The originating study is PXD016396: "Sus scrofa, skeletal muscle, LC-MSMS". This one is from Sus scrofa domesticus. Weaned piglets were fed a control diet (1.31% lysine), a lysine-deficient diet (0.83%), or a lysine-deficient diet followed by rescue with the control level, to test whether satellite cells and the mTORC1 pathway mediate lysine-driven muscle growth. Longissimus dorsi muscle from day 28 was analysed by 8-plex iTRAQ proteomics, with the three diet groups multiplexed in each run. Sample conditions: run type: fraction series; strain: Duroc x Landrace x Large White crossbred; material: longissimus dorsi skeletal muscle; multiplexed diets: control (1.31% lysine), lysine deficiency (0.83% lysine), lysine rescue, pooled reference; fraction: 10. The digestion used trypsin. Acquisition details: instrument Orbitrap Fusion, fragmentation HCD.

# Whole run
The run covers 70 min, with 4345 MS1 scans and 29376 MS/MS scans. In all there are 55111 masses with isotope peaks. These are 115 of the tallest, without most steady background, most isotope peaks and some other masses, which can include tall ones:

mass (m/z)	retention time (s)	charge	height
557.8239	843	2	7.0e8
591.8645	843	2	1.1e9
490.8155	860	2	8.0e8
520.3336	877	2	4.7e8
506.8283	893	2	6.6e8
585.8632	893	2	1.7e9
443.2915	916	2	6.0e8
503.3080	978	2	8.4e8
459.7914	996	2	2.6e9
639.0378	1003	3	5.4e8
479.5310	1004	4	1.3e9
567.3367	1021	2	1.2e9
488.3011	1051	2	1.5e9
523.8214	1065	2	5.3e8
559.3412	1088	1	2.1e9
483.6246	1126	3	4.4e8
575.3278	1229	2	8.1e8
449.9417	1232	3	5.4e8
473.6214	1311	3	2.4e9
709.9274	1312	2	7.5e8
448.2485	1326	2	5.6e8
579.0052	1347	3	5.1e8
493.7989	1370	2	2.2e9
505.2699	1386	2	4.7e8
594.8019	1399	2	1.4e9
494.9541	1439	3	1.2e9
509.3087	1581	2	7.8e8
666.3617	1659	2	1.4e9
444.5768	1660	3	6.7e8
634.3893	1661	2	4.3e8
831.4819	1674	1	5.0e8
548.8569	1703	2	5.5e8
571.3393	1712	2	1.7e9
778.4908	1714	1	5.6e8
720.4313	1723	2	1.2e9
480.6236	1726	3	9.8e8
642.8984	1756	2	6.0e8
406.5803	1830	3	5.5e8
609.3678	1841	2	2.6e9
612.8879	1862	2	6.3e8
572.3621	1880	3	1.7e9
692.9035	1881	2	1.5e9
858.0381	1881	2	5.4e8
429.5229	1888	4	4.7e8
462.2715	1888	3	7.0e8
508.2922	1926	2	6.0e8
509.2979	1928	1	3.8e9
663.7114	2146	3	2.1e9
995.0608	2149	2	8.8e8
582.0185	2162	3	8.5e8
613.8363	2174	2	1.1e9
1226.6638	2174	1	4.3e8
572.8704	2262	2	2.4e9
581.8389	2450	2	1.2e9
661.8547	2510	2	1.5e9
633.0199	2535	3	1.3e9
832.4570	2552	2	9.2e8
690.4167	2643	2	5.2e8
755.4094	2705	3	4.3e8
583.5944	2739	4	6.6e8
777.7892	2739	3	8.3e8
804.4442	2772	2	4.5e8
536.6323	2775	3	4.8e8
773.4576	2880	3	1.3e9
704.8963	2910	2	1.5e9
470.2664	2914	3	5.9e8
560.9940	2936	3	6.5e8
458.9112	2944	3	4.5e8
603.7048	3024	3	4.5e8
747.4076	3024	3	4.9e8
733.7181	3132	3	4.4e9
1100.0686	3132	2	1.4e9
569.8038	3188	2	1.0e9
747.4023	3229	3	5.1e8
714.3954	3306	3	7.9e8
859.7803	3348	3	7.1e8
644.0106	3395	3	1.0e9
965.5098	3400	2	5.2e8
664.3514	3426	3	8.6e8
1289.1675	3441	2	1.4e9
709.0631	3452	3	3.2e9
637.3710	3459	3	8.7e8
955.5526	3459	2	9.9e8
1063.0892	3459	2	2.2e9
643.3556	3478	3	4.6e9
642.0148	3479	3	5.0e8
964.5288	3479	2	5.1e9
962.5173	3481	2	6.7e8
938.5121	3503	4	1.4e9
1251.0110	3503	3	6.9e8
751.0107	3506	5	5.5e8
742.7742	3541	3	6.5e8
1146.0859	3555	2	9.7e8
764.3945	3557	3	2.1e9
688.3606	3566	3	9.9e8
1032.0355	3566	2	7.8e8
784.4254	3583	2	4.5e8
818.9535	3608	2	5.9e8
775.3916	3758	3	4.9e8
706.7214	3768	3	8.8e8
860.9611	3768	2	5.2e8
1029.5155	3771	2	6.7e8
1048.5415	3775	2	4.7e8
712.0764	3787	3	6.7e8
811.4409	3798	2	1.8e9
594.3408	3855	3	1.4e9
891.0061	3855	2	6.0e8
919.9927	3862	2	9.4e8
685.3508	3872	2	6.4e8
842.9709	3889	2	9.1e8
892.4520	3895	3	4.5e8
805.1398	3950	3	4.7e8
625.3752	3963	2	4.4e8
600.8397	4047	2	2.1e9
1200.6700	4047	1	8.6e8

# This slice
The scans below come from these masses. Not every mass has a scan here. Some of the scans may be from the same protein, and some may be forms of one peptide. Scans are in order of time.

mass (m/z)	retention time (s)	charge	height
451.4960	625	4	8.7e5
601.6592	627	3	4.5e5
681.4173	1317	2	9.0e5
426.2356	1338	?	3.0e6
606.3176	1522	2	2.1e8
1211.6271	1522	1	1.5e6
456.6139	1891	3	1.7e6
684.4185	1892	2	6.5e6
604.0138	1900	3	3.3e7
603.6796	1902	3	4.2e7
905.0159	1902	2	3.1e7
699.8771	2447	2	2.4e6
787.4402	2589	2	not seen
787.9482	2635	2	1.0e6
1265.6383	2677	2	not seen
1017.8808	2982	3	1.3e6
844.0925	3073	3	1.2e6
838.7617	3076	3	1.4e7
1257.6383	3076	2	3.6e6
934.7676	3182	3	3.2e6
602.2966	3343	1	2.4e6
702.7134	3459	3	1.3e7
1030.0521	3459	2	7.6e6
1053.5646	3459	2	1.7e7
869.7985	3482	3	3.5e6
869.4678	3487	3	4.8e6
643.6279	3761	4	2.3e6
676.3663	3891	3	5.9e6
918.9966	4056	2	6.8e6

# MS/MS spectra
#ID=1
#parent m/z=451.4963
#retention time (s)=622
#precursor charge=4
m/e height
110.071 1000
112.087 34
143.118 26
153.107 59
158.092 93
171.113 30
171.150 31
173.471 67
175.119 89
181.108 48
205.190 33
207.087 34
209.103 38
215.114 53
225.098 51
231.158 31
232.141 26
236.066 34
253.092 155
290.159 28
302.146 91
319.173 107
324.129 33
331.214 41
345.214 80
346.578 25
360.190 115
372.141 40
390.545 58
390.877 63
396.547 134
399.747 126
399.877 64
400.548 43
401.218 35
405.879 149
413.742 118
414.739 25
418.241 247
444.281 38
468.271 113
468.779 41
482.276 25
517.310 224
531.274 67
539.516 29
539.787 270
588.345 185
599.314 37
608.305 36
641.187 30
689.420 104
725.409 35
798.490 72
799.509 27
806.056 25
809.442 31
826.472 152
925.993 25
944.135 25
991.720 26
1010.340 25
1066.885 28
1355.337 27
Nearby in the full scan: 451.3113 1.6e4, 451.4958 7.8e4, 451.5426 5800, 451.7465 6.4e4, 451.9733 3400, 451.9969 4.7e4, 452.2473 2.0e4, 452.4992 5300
Assignments:
110.07 → Imm-H
539.79 → b6 2+
418.24 → y4
517.31 → y5
588.35 → y6
253.09 → internal HD
826.47 → b4
405.88 → b7 3+
413.74 → b4 2+
360.19 → b6 3+
319.17 → y3
689.42 → b3
158.09 → y1-NH3
302.15 → y3-NH3
175.12 → y1
345.21 → b3 2+
798.49 → a4
531.27 → b6-NH3 2+
215.11 → y2-NH3
225.10 → internal HD-CO
181.11 → internal HA-CO
209.10 → internal HA
599.31 → b7-H2O 2+
725.41 → y7
401.22 → y4-NH3
112.09 → Imm-R-NH3
324.13 → internal DHA
231.16 → b1 2+
809.44 → b4-NH3
171.11 → internal AV
143.12 → internal AV-CO
232.14 → y2
482.28 → b5 2+
Hits:
- [iTRAQ8plex]-RVEHHDHAVVSGR (99%)

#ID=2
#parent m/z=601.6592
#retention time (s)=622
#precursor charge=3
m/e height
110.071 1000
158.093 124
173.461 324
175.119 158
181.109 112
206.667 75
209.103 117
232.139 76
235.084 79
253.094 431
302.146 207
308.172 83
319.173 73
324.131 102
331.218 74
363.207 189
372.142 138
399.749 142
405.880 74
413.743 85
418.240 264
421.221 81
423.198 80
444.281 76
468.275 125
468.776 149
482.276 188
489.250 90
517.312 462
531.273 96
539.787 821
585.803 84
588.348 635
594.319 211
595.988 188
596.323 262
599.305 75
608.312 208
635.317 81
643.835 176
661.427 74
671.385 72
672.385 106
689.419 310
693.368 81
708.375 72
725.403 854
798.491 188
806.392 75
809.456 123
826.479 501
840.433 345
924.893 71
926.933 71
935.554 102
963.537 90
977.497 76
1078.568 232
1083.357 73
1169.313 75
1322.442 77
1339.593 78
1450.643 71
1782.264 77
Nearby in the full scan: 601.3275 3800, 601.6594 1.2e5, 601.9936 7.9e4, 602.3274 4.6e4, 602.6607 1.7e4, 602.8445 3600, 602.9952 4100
The same neutral mass as scan 1, at another charge and at about the same time. The peaks in common include that scan's b6 2+, y1, y2, y3, y4, y5, y6 and y7.
Assignments:
110.07 → Imm-H
725.40 → y7
539.79 → b6 2+
588.35 → y6
826.48 → b4
517.31 → y5
253.09 → internal HD
840.43 → y8
689.42 → b3
418.24 → y4
596.32 → prec-NH3 3+ iso1
1078.57 → b6
608.31 → b7 2+
302.15 → y3-NH3
363.21 → y7 2+
595.99 → prec-NH3 3+
482.28 → b5 2+
798.49 → a4
643.84 → b8 2+
175.12 → y1
158.09 → y1-NH3
809.46 → b4-NH3
209.10 → internal HA
181.11 → internal HA-CO
672.39 → b3-NH3
324.13 → internal DHA
531.27 → b6-NH3 2+
963.54 → b5
489.25 → y9 2+
413.74 → b4 2+
308.17 → internal HAV
635.32 → b8-NH3 2+
693.37 → b9 2+
423.20 → internal DHAV
232.14 → y2
977.50 → y9
599.31 → b7-H2O 2+
661.43 → a3
319.17 → y3
708.38 → y7-NH3
Hits:
- [iTRAQ8plex]-RVEHHDHAVVSGR (99%)

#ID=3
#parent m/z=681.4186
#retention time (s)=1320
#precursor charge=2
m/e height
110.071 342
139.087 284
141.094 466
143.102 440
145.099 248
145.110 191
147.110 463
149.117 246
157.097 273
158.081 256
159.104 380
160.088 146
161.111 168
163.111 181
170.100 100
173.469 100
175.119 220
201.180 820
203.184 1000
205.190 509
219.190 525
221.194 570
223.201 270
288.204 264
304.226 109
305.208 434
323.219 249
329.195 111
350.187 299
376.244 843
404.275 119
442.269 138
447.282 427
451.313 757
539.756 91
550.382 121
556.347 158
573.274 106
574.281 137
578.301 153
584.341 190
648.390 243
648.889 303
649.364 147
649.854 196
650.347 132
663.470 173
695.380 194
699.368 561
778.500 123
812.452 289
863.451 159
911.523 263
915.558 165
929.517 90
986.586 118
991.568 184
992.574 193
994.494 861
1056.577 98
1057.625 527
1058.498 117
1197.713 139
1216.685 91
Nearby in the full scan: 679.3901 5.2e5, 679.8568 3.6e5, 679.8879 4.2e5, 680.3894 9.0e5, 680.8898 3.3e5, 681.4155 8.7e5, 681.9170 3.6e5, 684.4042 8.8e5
Assignments:
376.24 → b1
451.31 → y1
699.37 → b4
305.21 → tag ion
447.28 → b2
110.07 → Imm-H
350.19 → b4 2+
812.45 → b5
911.52 → b6
584.34 → b3
663.47 → y3
915.56 → y5
556.35 → a3
778.50 → y4
550.38 → y2
986.59 → y6
Hits:
- [iTRAQ8plex]-AAHN[Deamidated]LVK[iTRAQ8plex] (99%)

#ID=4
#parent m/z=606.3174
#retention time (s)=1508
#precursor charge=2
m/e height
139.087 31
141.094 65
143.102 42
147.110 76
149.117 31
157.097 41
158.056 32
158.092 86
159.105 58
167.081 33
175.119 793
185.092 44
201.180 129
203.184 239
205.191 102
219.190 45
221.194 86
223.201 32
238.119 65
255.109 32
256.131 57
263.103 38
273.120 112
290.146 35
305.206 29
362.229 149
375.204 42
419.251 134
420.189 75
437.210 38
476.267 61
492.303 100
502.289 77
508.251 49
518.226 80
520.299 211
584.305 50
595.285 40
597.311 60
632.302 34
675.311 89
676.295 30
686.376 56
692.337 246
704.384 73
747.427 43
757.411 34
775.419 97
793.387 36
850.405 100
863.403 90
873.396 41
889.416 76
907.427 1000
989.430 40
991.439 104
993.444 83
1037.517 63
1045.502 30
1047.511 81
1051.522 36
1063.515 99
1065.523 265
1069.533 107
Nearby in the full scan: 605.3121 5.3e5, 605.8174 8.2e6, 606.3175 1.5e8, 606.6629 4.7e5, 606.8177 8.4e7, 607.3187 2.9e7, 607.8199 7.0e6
Assignments:
175.12 → y1
692.34 → y6
520.30 → b3
362.23 → b1
419.25 → b2
273.12 → y2-NH3
850.41 → y8
492.30 → a3
775.42 → b6
675.31 → y6-NH3
158.09 → y1-NH3
518.23 → internal PSAFD
502.29 → b3-H2O
420.19 → y3-NH3
704.38 → b5
238.12 → internal GTP-H2O
1037.52 → b8
597.31 → prec-H2O 2+
256.13 → internal GTP
686.38 → b5-H2O
508.25 → y4
185.09 → internal PS
747.43 → a6
157.10 → internal PS-CO
595.29 → y5
263.10 → internal FD
437.21 → y3
793.39 → y7
290.15 → y2
757.41 → b6-H2O
167.08 → internal PS-H2O
Hits:
- [iTRAQ8plex]-GGTPSAFDR (99%)

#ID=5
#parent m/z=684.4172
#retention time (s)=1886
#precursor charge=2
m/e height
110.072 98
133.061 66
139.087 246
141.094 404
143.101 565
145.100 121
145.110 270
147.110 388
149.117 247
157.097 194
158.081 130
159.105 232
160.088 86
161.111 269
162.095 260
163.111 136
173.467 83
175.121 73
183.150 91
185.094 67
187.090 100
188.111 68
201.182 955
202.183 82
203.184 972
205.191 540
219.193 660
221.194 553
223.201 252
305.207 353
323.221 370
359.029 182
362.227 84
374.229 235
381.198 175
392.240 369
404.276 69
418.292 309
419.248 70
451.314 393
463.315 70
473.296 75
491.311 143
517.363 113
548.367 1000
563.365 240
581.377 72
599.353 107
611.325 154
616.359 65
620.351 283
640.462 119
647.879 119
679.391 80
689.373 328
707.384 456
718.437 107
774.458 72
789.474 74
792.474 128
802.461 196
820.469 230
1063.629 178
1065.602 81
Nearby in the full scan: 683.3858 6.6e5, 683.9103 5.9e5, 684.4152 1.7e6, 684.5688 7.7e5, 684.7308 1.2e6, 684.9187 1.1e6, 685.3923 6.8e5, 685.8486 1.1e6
Assignments:
548.37 → y2
707.38 → b4
451.31 → y1
392.24 → b1
689.37 → b4-H2O
620.35 → b3
820.47 → b5
802.46 → b5-H2O
491.31 → b2
792.47 → a5
679.39 → a4
473.30 → b2-H2O
463.32 → a2
Hits:
- [iTRAQ8plex]-SVESIPK[iTRAQ8plex] (99%)

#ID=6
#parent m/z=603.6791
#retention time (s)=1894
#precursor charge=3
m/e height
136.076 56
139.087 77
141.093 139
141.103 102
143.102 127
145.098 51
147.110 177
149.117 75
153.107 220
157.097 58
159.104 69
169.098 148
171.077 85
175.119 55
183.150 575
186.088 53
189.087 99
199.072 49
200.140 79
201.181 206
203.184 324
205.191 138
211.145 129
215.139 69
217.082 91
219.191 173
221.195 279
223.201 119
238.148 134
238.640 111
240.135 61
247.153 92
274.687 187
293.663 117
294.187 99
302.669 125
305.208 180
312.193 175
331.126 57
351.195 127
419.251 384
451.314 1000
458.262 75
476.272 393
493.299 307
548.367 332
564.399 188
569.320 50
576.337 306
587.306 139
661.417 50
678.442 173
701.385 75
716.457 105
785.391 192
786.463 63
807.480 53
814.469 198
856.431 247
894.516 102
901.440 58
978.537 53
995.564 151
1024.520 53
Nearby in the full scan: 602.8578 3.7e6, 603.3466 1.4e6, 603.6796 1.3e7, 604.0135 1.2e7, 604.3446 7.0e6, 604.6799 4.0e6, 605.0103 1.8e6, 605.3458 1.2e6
Assignments:
451.31 → y1
476.27 → b2
419.25 → b1
576.34 → a3
814.47 → b5
564.40 → y2
312.19 → internal PIT
678.44 → y3
995.56 → y6
587.31 → b3-NH3
894.52 → y5
458.26 → b2-H2O
701.39 → b4
331.13 → internal SEN
807.48 → y4
978.54 → y6-NH3
661.42 → y3-NH3
Hits:
- [iTRAQ8plex]-NGQPITSENIK[iTRAQ8plex] (99%)

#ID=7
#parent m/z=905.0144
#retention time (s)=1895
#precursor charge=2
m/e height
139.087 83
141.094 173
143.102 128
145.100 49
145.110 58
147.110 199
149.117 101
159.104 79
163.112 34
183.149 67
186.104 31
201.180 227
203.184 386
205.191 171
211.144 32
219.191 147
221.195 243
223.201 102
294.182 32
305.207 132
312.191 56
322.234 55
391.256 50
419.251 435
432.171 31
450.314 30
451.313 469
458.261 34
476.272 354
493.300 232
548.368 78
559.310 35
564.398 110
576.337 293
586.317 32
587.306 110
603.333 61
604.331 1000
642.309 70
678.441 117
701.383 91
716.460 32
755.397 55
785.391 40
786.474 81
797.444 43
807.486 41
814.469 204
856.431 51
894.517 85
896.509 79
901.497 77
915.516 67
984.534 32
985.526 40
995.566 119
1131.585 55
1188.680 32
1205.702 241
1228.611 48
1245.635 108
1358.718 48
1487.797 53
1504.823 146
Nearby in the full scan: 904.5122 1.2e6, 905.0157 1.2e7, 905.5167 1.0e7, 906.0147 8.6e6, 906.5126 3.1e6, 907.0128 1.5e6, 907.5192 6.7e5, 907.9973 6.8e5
The same neutral mass as scan 6, in a different charge state and at about the same time. Recurring here: scan 6's b4, b5, y1, y2, y3, y4, y5 and y6.
Assignments:
604.33 → b3
451.31 → y1
419.25 → b1
476.27 → b2
576.34 → a3
1205.70 → y8
814.47 → b5
995.57 → y6
678.44 → y3
587.31 → b3-NH3
564.40 → y2
1245.64 → b9
701.38 → b4
894.52 → y5
786.47 → a5
896.51 → prec-NH3 2+
642.31 → internal PITSEN
915.52 → b6
183.15 → internal PI-CO
312.19 → internal PIT
1131.59 → b8
391.26 → a1
1228.61 → b9-NH3
1358.72 → b10
797.44 → b5-NH3
807.49 → y4
985.53 → b7-NH3
458.26 → b2-H2O
294.18 → internal PIT-H2O
1188.68 → y8-NH3
984.53 → b7-H2O
211.14 → internal PI
586.32 → b3-H2O
432.17 → internal TSEN
Hits:
- [iTRAQ8plex]-NGQPITSENIK[iTRAQ8plex] (99%)

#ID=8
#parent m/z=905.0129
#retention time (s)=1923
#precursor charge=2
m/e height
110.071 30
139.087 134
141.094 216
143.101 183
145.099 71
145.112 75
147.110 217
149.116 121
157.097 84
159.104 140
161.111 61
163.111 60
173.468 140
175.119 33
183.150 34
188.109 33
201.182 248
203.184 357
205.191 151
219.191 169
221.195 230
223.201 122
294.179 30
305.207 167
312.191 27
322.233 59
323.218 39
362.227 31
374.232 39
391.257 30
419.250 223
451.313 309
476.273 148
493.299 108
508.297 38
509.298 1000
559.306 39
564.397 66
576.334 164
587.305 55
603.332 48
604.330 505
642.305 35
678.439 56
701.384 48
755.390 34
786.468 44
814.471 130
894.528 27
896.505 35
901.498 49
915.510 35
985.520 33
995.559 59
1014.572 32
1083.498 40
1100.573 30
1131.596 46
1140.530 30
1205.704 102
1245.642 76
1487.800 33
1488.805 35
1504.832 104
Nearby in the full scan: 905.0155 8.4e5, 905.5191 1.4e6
Same precursor as scan 7 and at about the same time. The peaks in common include that scan's b6, b8, b9, y1, y2, y3, y6 and y8.
Assignments:
604.33 → b3
451.31 → y1
419.25 → b1
576.33 → a3
476.27 → b2
814.47 → b5
1205.70 → y8
1245.64 → b9
564.40 → y2
995.56 → y6
678.44 → y3
587.31 → b3-NH3
701.38 → b4
1131.60 → b8
786.47 → a5
642.31 → internal PITSEN
915.51 → b6
896.51 → prec-NH3 2+
985.52 → b7-NH3
391.26 → a1
294.18 → internal PIT-H2O
312.19 → internal PIT
Hits:
- [iTRAQ8plex]-NGQPITSENIK[iTRAQ8plex] (99%)

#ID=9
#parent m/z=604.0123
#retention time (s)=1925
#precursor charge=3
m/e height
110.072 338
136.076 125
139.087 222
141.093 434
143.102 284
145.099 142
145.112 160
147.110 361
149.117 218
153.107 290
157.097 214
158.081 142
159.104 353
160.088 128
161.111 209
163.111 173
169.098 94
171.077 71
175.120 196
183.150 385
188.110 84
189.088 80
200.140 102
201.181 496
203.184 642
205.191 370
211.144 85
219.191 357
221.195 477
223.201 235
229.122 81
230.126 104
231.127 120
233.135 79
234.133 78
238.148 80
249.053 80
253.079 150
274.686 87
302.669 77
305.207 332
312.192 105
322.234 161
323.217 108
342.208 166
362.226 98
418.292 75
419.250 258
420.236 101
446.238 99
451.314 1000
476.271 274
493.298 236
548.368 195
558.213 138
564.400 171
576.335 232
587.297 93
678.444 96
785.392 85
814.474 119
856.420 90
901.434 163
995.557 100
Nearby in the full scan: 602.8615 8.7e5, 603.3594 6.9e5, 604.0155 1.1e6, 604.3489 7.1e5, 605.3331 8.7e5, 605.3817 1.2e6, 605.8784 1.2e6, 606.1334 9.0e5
Assignments:
451.31 → y1
305.21 → tag ion
476.27 → b2
419.25 → b1
576.34 → a3
564.40 → y2
814.47 → b5
995.56 → y6
678.44 → y3
587.30 → b3-NH3
Hits:
- [iTRAQ8plex]-NGQPITSENIK[iTRAQ8plex] via the M+1 peak (99%)

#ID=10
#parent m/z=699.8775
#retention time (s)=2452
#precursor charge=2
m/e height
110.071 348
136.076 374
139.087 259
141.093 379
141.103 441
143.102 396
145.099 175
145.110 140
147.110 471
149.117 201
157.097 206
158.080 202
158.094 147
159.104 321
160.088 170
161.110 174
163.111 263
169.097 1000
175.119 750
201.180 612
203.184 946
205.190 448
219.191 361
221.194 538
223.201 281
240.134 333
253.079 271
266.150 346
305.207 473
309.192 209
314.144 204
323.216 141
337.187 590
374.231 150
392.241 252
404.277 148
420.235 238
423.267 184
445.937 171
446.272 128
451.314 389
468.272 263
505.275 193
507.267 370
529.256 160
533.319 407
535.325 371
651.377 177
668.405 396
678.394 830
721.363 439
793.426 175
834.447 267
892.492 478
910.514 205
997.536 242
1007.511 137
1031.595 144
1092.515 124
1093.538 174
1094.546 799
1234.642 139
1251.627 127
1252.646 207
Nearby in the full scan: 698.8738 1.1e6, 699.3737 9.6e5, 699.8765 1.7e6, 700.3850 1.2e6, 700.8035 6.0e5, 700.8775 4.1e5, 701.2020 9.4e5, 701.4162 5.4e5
Assignments:
678.39 → y5
175.12 → y1
892.49 → y7
721.36 → b4
136.08 → Imm-Y
507.27 → b2
834.45 → b5
392.24 → b1
793.43 → y6
158.09 → y1-NH3
1007.51 → y8
Hits:
- [iTRAQ8plex]-SDVDLYQVR (99%)

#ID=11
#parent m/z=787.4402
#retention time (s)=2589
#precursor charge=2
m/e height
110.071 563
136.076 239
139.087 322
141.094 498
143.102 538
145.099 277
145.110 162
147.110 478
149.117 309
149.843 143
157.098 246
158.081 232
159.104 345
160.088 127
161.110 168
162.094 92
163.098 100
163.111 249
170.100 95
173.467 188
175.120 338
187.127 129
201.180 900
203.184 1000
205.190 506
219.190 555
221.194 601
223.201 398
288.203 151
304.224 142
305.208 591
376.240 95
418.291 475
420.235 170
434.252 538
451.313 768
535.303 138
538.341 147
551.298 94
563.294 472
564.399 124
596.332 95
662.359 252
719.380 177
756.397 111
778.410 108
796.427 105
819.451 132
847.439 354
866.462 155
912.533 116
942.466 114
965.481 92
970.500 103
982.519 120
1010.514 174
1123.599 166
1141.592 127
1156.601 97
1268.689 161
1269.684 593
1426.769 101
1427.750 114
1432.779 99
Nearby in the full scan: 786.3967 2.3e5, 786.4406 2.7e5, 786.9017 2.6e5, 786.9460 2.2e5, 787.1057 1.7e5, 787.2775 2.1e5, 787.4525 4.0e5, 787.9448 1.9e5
Assignments:
451.31 → y1
305.21 → tag ion
434.25 → b1
563.29 → b2
847.44 → b5
662.36 → b3
136.08 → Imm-Y
719.38 → b4
1010.51 → b6
1123.60 → b7
535.30 → a2
564.40 → y2
912.53 → y5
Hits:
- [iTRAQ8plex]-EEVGQYLK[iTRAQ8plex] (90%)

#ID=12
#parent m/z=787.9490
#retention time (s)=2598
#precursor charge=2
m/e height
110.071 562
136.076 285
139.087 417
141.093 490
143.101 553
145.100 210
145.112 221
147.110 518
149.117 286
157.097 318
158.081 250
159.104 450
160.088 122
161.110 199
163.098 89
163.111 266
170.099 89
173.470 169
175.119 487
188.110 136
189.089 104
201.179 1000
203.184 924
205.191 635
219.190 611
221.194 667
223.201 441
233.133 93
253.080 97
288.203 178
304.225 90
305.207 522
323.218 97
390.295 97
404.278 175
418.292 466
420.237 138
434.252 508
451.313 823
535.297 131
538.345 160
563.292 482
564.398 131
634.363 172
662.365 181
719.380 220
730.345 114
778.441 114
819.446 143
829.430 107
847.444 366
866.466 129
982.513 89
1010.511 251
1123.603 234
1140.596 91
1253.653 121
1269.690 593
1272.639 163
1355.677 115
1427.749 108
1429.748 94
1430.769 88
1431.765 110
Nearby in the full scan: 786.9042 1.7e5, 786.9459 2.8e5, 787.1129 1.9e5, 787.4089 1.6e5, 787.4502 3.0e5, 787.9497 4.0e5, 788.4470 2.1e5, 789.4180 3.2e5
Assignments:
451.31 → y1
434.25 → b1
563.29 → b2
847.44 → b5
136.08 → Imm-Y
1010.51 → b6
1123.60 → b7
719.38 → b4
662.37 → b3
634.36 → a3
819.45 → a5
564.40 → y2
535.30 → a2
778.44 → prec-H2O 2+
829.43 → b5-H2O
982.51 → a6
Hits:
- [iTRAQ8plex]-EEVGQYLK[iTRAQ8plex] via the M+1 peak (99%)

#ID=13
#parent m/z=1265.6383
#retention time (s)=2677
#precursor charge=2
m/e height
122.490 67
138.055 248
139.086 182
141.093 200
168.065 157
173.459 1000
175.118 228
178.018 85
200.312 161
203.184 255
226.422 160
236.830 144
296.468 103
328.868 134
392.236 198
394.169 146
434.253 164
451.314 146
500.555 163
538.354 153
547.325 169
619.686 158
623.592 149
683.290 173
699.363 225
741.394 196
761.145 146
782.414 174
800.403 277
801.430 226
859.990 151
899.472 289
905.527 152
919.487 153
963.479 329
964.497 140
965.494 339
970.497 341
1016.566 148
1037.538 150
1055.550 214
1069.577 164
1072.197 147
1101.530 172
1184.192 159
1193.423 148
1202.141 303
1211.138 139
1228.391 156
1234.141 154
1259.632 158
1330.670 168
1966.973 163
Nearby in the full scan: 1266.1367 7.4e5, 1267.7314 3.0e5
Assignments:
970.50 → b7
899.47 → b6
800.40 → b5
175.12 → y1
699.36 → b4
392.24 → b1
741.39 → y8-CH4SO
1101.53 → y12
1330.67 → b10
1069.58 → b8
1037.54 → y12-CH4SO
Hits:
- [iTRAQ8plex]-SGSYTVAVM[Oxidation]NVGAPAAGM[Oxidation]NAAVR (90%)

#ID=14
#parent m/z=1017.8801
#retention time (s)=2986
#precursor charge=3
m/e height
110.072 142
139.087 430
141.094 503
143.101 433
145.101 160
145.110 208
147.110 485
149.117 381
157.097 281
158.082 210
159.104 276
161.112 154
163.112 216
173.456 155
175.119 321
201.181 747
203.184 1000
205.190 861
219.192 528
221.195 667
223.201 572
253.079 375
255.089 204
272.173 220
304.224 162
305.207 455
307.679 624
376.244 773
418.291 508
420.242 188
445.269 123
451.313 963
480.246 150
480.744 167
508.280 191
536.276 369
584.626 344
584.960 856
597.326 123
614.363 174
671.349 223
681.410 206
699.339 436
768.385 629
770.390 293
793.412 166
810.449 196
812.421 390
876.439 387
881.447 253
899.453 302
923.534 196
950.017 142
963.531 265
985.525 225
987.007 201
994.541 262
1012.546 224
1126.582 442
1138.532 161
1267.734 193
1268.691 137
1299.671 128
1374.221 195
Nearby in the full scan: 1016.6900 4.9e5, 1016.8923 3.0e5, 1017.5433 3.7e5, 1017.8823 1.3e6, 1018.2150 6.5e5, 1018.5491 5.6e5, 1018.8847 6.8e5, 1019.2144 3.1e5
Assignments:
451.31 → y1
376.24 → b1
1126.58 → b7
699.34 → b3
812.42 → b4
536.28 → b2
899.45 → b5
963.53 → y11 2+
994.54 → b6-H2O
881.45 → b5-H2O
1012.55 → b6
671.35 → a3
681.41 → y3
923.53 → y5
810.45 → y4
508.28 → a2
793.41 → y4-NH3
950.02 → b11 2+
Hits:
- [iTRAQ8plex]-AC[Carbamidomethyl]YLSINPQK[iTRAQ8plex]DETLETEK[iTRAQ8plex] (99%)

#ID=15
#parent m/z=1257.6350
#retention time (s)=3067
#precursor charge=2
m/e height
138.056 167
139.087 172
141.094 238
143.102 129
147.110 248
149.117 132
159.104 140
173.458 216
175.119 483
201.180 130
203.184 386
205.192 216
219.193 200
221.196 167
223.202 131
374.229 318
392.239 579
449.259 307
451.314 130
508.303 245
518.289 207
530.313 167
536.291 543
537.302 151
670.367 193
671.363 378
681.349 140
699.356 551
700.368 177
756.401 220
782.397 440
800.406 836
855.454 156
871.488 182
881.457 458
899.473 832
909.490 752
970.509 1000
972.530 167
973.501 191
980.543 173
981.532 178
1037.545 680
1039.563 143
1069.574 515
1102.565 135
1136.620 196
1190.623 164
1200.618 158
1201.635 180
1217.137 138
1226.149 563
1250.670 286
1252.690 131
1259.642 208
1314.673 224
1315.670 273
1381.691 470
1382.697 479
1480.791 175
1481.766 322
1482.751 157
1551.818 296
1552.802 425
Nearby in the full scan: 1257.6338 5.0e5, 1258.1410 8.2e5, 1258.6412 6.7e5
Compared with scan 13, the neutral mass is about 16.01 Da lighter. Recurring here: scan 13's b1, b4, b5, b6, b7, b8 and y1. Moved by the same mass: scan 13's b10 to 1314.67.
Assignments:
970.51 → b7
800.41 → b5
899.47 → b6
909.49 → y10-CH4SO
1037.55 → y12-CH4SO
392.24 → b1
699.36 → b4
536.29 → b3
1069.57 → b8
175.12 → y1
1382.70 → y15-CH4SO iso1
1381.69 → y15-CH4SO
881.46 → b6-H2O
782.40 → b5-H2O
671.36 → a4
449.26 → b2
1315.67 → b10 iso1
508.30 → a3
1314.67 → b10
518.29 → b3-H2O
973.50 → y10
530.31 → y5
1200.62 → b9
681.35 → b4-H2O
Hits:
- [iTRAQ8plex]-SGSYTVAVMNVGAPAAGM[Oxidation]NAAVR (90%)
- [iTRAQ8plex]-SGSYTVAVM[Oxidation]NVGAPAAGMNAAVR (5%)
The site of the modification is ambiguous.

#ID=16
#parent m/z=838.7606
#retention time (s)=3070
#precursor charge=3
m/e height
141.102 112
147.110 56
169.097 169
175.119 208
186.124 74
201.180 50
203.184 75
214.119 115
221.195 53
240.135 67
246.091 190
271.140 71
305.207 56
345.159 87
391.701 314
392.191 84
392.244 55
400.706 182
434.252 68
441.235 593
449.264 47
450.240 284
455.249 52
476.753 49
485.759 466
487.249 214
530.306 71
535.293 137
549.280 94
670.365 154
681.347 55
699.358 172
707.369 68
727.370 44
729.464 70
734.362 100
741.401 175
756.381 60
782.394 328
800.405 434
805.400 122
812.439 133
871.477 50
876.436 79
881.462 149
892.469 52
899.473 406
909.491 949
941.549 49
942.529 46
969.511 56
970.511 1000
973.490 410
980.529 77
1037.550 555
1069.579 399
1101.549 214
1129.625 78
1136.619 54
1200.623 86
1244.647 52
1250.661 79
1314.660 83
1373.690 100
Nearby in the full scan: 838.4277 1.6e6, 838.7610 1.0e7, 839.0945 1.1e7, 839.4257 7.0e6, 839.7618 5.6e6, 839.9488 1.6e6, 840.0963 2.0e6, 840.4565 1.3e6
Same neutral mass as scan 15, at another charge and at about the same time. Recurring here: scan 15's b6, b7, b8, b9, b10, y1, y5 and y10.
Assignments:
970.51 → b7
909.49 → y10-CH4SO
1037.55 → y12-CH4SO
800.41 → b5
973.49 → y10
899.47 → b6
1069.58 → b8
782.39 → b5-H2O
487.25 → y10 2+
1101.55 → y12
175.12 → y1
246.09 → internal MN
741.40 → y8-CH4SO
699.36 → b4
169.10 → internal AP
670.37 → y7-CH4SO
881.46 → b6-H2O
812.44 → y9-CH4SO
805.40 → y8
214.12 → internal NV
141.10 → internal AP-CO
734.36 → y7
345.16 → internal VMN
1200.62 → b9
1314.66 → b10
876.44 → y9
1250.66 → y14-CH4SO
980.53 → y11-CH4SO
186.12 → internal NV-CO
530.31 → y5
271.14 → internal NVG
240.14 → internal APA
681.35 → b4-H2O
392.24 → b1
1136.62 → y13-CH4SO
455.25 → y10-CH4SO 2+
871.48 → a6
449.26 → b2
Hits:
- [iTRAQ8plex]-SGSYTVAVMNVGAPAAGM[Oxidation]NAAVR (99%)

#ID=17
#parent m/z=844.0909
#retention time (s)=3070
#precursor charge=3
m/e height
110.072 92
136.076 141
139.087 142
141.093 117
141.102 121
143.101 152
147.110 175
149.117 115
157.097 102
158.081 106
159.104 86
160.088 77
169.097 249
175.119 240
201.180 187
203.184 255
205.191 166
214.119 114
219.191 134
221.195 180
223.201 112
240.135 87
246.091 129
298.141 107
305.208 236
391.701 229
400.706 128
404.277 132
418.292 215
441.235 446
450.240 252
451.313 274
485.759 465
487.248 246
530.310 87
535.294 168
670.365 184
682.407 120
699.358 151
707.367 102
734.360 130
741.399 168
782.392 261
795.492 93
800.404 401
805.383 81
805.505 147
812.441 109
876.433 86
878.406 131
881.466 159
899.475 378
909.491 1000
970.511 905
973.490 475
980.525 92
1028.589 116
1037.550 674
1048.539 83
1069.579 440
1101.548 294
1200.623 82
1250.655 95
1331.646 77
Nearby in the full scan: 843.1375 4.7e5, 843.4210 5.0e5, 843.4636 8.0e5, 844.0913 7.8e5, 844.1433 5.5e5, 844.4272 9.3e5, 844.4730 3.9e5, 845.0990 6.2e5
Same neutral mass as scan 13, in a different charge state, but 7 min later. Recurring here: scan 13's b4, b5, b6, b7, b8, y1 and y12.
Assignments:
909.49 → y10-CH4SO
970.51 → b7
1037.55 → y12-CH4SO
973.49 → y10
1069.58 → b8
800.40 → b5
899.48 → b6
1101.55 → y12
782.39 → b5-H2O
487.25 → y10 2+
175.12 → y1
670.37 → y7-CH4SO
741.40 → y8-CH4SO
881.47 → b6-H2O
699.36 → b4
136.08 → Imm-Y
734.36 → y7
812.44 → y9-CH4SO
1250.66 → y14-CH4SO
980.53 → y11-CH4SO
240.14 → internal APA
530.31 → y5
876.43 → y9
1200.62 → y13
805.38 → y8
Hits:
- [iTRAQ8plex]-SGSYTVAVM[Oxidation]NVGAPAAGM[Oxidation]NAAVR (99%)

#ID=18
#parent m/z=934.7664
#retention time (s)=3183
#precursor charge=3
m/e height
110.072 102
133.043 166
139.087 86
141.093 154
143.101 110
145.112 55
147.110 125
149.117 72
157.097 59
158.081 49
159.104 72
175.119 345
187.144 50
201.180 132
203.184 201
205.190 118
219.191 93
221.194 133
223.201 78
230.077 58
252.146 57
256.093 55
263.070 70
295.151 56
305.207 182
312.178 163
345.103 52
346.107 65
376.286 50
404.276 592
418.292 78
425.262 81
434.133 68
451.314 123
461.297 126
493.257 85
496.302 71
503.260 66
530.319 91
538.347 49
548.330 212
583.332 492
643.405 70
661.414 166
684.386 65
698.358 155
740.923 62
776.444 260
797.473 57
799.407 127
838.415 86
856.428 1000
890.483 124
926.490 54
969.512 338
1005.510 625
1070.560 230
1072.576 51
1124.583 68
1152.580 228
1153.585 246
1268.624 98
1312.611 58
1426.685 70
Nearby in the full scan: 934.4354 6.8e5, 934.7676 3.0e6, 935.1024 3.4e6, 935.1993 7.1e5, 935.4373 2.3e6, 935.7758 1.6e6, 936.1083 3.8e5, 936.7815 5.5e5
Assignments:
856.43 → y8
1005.51 → b7
404.28 → b1
583.33 → y5
175.12 → y1
969.51 → y9
776.44 → b5
1153.59 → b8 iso1
1070.56 → y10
1152.58 → b8
548.33 → b3
661.41 → b4
133.04 → Imm-C(cam)
312.18 → y2
698.36 → y6
799.41 → y7
461.30 → b2
890.48 → b6
110.07 → Imm-H
1268.62 → y12-CH4SO
530.32 → b3-H2O
838.42 → y8-H2O
425.26 → y3
496.30 → y4
263.07 → internal DM[Oxidation]
643.41 → b4-H2O
1426.69 → y14-CH4SO
1124.58 → a8
434.13 → internal C[Carbamidomethyl]GTD
230.08 → internal DN
1312.61 → b9
295.15 → y2-NH3
345.10 → internal DND
376.29 → a1
Hits:
- [iTRAQ8plex]-VGSIDNDFC[Carbamidomethyl]GTDM[Oxidation]TIGTDSALHR (99%)

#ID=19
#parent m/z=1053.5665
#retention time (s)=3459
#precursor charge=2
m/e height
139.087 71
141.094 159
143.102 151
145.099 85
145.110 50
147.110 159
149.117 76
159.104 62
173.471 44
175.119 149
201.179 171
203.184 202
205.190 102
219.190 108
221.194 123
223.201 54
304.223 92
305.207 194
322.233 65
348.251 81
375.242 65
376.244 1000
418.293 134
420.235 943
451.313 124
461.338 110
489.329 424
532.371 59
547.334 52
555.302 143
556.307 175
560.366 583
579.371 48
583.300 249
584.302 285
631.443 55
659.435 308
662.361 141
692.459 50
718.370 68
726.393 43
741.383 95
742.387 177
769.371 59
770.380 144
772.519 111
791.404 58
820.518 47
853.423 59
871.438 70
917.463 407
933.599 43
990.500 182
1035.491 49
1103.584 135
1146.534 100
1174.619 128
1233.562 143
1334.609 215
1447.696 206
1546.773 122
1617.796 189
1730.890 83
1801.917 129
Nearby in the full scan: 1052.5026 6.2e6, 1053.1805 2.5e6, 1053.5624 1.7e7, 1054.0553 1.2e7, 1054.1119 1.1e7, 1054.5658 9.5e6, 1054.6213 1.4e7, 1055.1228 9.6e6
Assignments:
376.24 → b1
560.37 → b3
489.33 → b2
917.46 → y9
659.44 → b4
1334.61 → y14
1447.70 → y15
1617.80 → y17
175.12 → y1
1233.56 → y13
1546.77 → y16
772.52 → b5
461.34 → a2
1146.53 → y12
1730.89 → y18
348.25 → a1
718.37 → y7
532.37 → a3
631.44 → a4
Hits:
- [iTRAQ8plex]-AIAVLTSGGDAQGMNAAVR (99%)
Probable co-eluting peptide: [iTRAQ8plex]-IEDEQALAIQLQK[iTRAQ8plex] (2+), giving b2 547.33, b3 662.36, y3 692.46, b4 791.40, y4 820.52, y5 933.60, b6 990.50, b7 1103.58, b8 1174.62

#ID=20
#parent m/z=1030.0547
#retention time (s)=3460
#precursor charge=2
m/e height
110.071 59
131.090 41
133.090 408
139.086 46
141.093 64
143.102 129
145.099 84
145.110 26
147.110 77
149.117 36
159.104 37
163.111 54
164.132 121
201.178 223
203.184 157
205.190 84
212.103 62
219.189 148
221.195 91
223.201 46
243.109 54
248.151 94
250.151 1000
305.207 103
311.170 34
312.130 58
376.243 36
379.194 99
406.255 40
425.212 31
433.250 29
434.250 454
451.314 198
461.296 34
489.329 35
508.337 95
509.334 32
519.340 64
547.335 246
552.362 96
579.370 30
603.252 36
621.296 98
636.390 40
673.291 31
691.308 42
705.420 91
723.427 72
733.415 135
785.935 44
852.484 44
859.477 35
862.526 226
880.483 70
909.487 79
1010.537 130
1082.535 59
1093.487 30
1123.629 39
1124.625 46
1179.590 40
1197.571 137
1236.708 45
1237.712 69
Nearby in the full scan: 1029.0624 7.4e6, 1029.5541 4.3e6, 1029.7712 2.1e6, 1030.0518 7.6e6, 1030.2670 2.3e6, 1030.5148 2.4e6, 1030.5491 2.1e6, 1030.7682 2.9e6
Assignments:
434.25 → b1
547.34 → b2
862.53 → y5
451.31 → y1
1197.57 → b7
733.42 → b3
552.36 → y2
705.42 → a3
880.48 → b4
519.34 → a2
1082.54 → b6
852.48 → a4
406.26 → a1
311.17 → internal PNV
Hits:
- [iTRAQ8plex]-ELWFSDDPNVTK[iTRAQ8plex] (99%)

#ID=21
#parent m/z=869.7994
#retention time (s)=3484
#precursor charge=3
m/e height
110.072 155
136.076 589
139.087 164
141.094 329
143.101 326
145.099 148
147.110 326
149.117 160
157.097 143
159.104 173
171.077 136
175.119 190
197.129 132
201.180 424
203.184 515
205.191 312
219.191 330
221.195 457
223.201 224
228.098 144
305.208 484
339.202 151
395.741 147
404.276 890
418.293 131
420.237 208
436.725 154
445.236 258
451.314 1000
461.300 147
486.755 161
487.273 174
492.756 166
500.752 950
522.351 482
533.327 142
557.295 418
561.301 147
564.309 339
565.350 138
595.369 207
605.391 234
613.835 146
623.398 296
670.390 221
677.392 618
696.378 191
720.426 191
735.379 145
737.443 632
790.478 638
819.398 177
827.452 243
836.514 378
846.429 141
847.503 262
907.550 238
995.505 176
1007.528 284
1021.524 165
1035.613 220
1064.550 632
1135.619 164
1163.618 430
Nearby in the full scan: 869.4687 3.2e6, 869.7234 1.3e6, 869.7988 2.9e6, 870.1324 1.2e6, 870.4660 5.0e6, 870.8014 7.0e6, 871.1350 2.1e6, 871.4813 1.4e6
Assignments:
451.31 → y1
404.28 → b1
790.48 → b4
737.44 → y4
1064.55 → b7
677.39 → b3
136.08 → Imm-Y
522.35 → y2
1163.62 → b8
836.51 → y5
564.31 → b2
623.40 → y3
1007.53 → b6
847.50 → b5
907.55 → y6
605.39 → y3-H2O
1035.61 → y8
720.43 → y4-NH3
1135.62 → a8
157.10 → internal GV
Hits:
- [iTRAQ8plex]-VC[Carbamidomethyl]LLGC[Carbamidomethyl]GVSTGYGAAVNTAK[iTRAQ8plex] via the M+1 peak (99%)

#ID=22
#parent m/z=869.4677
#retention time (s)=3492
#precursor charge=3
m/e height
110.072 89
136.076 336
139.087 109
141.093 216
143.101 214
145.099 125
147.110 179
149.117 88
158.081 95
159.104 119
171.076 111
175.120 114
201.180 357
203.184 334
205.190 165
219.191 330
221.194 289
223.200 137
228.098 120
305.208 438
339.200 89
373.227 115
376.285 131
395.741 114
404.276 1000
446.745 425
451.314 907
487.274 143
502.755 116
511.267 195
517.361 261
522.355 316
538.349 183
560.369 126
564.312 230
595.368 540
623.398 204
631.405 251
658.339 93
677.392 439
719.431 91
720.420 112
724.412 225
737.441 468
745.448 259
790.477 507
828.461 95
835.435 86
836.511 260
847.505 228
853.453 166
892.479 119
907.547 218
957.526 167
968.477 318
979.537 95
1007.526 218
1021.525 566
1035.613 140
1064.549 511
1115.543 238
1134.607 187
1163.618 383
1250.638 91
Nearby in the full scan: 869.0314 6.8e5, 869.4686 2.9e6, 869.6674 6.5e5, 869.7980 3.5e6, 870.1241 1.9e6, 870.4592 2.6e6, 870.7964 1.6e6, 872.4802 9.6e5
Assignments:
404.28 → b1
451.31 → y1
1064.55 → b7
790.48 → b4
737.44 → y4
677.39 → b3
1163.62 → b8
136.08 → Imm-Y
522.36 → y2
836.51 → y5
564.31 → b2
847.51 → b5
1007.53 → b6
907.55 → y6
623.40 → y3
1035.61 → y8
376.29 → a1
720.42 → y4-NH3
979.54 → a6
1250.64 → b9
719.43 → y4-H2O
Hits:
- [iTRAQ8plex]-VC[Carbamidomethyl]LLGC[Carbamidomethyl]GVSTGYGAAVNTAK[iTRAQ8plex] (99%)

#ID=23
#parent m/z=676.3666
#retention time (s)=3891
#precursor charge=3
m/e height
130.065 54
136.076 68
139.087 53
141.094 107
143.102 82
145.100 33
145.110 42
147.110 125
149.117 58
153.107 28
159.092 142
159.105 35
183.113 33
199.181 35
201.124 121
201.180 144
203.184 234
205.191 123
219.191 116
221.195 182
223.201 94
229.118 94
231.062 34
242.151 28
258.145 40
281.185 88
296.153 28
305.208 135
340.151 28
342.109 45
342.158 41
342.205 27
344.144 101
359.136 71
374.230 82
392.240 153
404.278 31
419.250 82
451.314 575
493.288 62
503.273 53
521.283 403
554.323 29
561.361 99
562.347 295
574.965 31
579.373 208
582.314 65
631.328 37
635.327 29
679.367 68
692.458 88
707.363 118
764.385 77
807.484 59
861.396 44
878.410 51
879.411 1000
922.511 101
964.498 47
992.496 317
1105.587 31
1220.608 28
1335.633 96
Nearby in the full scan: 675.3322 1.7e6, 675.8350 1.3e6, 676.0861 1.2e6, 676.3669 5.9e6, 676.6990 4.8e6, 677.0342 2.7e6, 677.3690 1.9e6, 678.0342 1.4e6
Assignments:
879.41 → b5
451.31 → y1
521.28 → b2
992.50 → b6
562.35 → y2-NH3
579.37 → y2
392.24 → b1
159.09 → Imm-W
201.12 → internal DL-CO
707.36 → b3
344.14 → internal LN[Deamidated]D
922.51 → y5
561.36 → y2-H2O
1335.63 → b9
229.12 → internal DL
692.46 → y3
764.39 → b4
359.14 → internal WGD
679.37 → a3
493.29 → a2
807.48 → y4
503.27 → b2-H2O
964.50 → a6
861.40 → b5-H2O
231.06 → internal N[Deamidated]D
1105.59 → b7
242.15 → internal LQ
1220.61 → b8
Hits:
- [iTRAQ8plex]-SEWGDLLN[Deamidated]DLQK[iTRAQ8plex] (99%)

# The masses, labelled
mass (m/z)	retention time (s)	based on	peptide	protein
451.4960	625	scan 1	[iTRAQ8plex]-RVEHHDHAVVSGR	AIFM1
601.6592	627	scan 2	[iTRAQ8plex]-RVEHHDHAVVSGR	AIFM1
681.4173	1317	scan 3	[iTRAQ8plex]-AAHN[Deamidated]LVK[iTRAQ8plex]	PFKM
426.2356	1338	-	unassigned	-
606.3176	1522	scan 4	[iTRAQ8plex]-GGTPSAFDR	PFKM
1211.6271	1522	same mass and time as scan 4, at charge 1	[iTRAQ8plex]-GGTPSAFDR	PFKM
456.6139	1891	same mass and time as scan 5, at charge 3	[iTRAQ8plex]-SVESIPK[iTRAQ8plex]	ADH5
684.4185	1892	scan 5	[iTRAQ8plex]-SVESIPK[iTRAQ8plex]	ADH5
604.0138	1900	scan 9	[iTRAQ8plex]-NGQPITSENIK[iTRAQ8plex] via the M+1 peak	a variant or close relative of PFKM
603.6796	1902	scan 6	[iTRAQ8plex]-NGQPITSENIK[iTRAQ8plex]	a variant or close relative of PFKM
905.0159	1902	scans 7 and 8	[iTRAQ8plex]-NGQPITSENIK[iTRAQ8plex]	a variant or close relative of PFKM
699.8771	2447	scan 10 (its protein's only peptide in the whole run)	[iTRAQ8plex]-SDVDLYQVR	PSMD9 (rests on one peptide)
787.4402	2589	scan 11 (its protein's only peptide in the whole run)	[iTRAQ8plex]-EEVGQYLK[iTRAQ8plex]	Adenylate cyclase type 3 (A0A8D1N5L2) (rests on one peptide)
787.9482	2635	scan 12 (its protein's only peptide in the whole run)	[iTRAQ8plex]-EEVGQYLK[iTRAQ8plex] via the M+1 peak	Adenylate cyclase type 3 (A0A8D1N5L2) (rests on one peptide)
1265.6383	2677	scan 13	[iTRAQ8plex]-SGSYTVAVM[Oxidation]NVGAPAAGM[Oxidation]NAAVR	a variant or close relative of PFKM
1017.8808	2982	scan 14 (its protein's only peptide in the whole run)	[iTRAQ8plex]-AC[Carbamidomethyl]YLSINPQK[iTRAQ8plex]DETLETEK[iTRAQ8plex]	ACTR1A (rests on one peptide)
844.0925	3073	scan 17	[iTRAQ8plex]-SGSYTVAVM[Oxidation]NVGAPAAGM[Oxidation]NAAVR	a variant or close relative of PFKM
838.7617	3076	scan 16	[iTRAQ8plex]-SGSYTVAVMNVGAPAAGM[Oxidation]NAAVR	a variant or close relative of PFKM
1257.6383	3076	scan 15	[iTRAQ8plex]-SGSYTVAVMNVGAPAAGM[Oxidation]NAAVR (site uncertain)	a variant or close relative of PFKM
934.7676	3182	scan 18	[iTRAQ8plex]-VGSIDNDFC[Carbamidomethyl]GTDM[Oxidation]TIGTDSALHR	PFKM
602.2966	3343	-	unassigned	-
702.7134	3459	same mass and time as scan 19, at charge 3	[iTRAQ8plex]-AIAVLTSGGDAQGMNAAVR	PFKM
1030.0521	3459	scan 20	[iTRAQ8plex]-ELWFSDDPNVTK[iTRAQ8plex]	AIFM1
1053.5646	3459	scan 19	[iTRAQ8plex]-AIAVLTSGGDAQGMNAAVR	PFKM
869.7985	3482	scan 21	[iTRAQ8plex]-VC[Carbamidomethyl]LLGC[Carbamidomethyl]GVSTGYGAAVNTAK[iTRAQ8plex] via the M+1 peak	ADH5
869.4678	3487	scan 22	[iTRAQ8plex]-VC[Carbamidomethyl]LLGC[Carbamidomethyl]GVSTGYGAAVNTAK[iTRAQ8plex]	ADH5
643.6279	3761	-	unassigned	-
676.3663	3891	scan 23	[iTRAQ8plex]-SEWGDLLN[Deamidated]DLQK[iTRAQ8plex]	PFKM
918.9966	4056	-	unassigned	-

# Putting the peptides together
- Scans 1, 2 and 20: 2 peptides of Apoptosis-inducing factor 1, mitochondrial (AIFM1, A0A0B8RTX7). These scans cover residues 178-189 and 451-463 of its 613 residues.
- Scans 3, 4, 6, 7, 8, 9, 13, 15, 16, 17, 18, 19 and 23: 7 peptides of ATP-dependent 6-phosphofructokinase, muscle type (PFKM, Q2HYU2) or of its close relatives.
- Scans 5, 21 and 22: 2 peptides of S-(hydroxymethyl)glutathione dehydrogenase (ADH5, A0A8D1IUK2). These scans cover residues 187-206 and 342-348 of its 392 residues.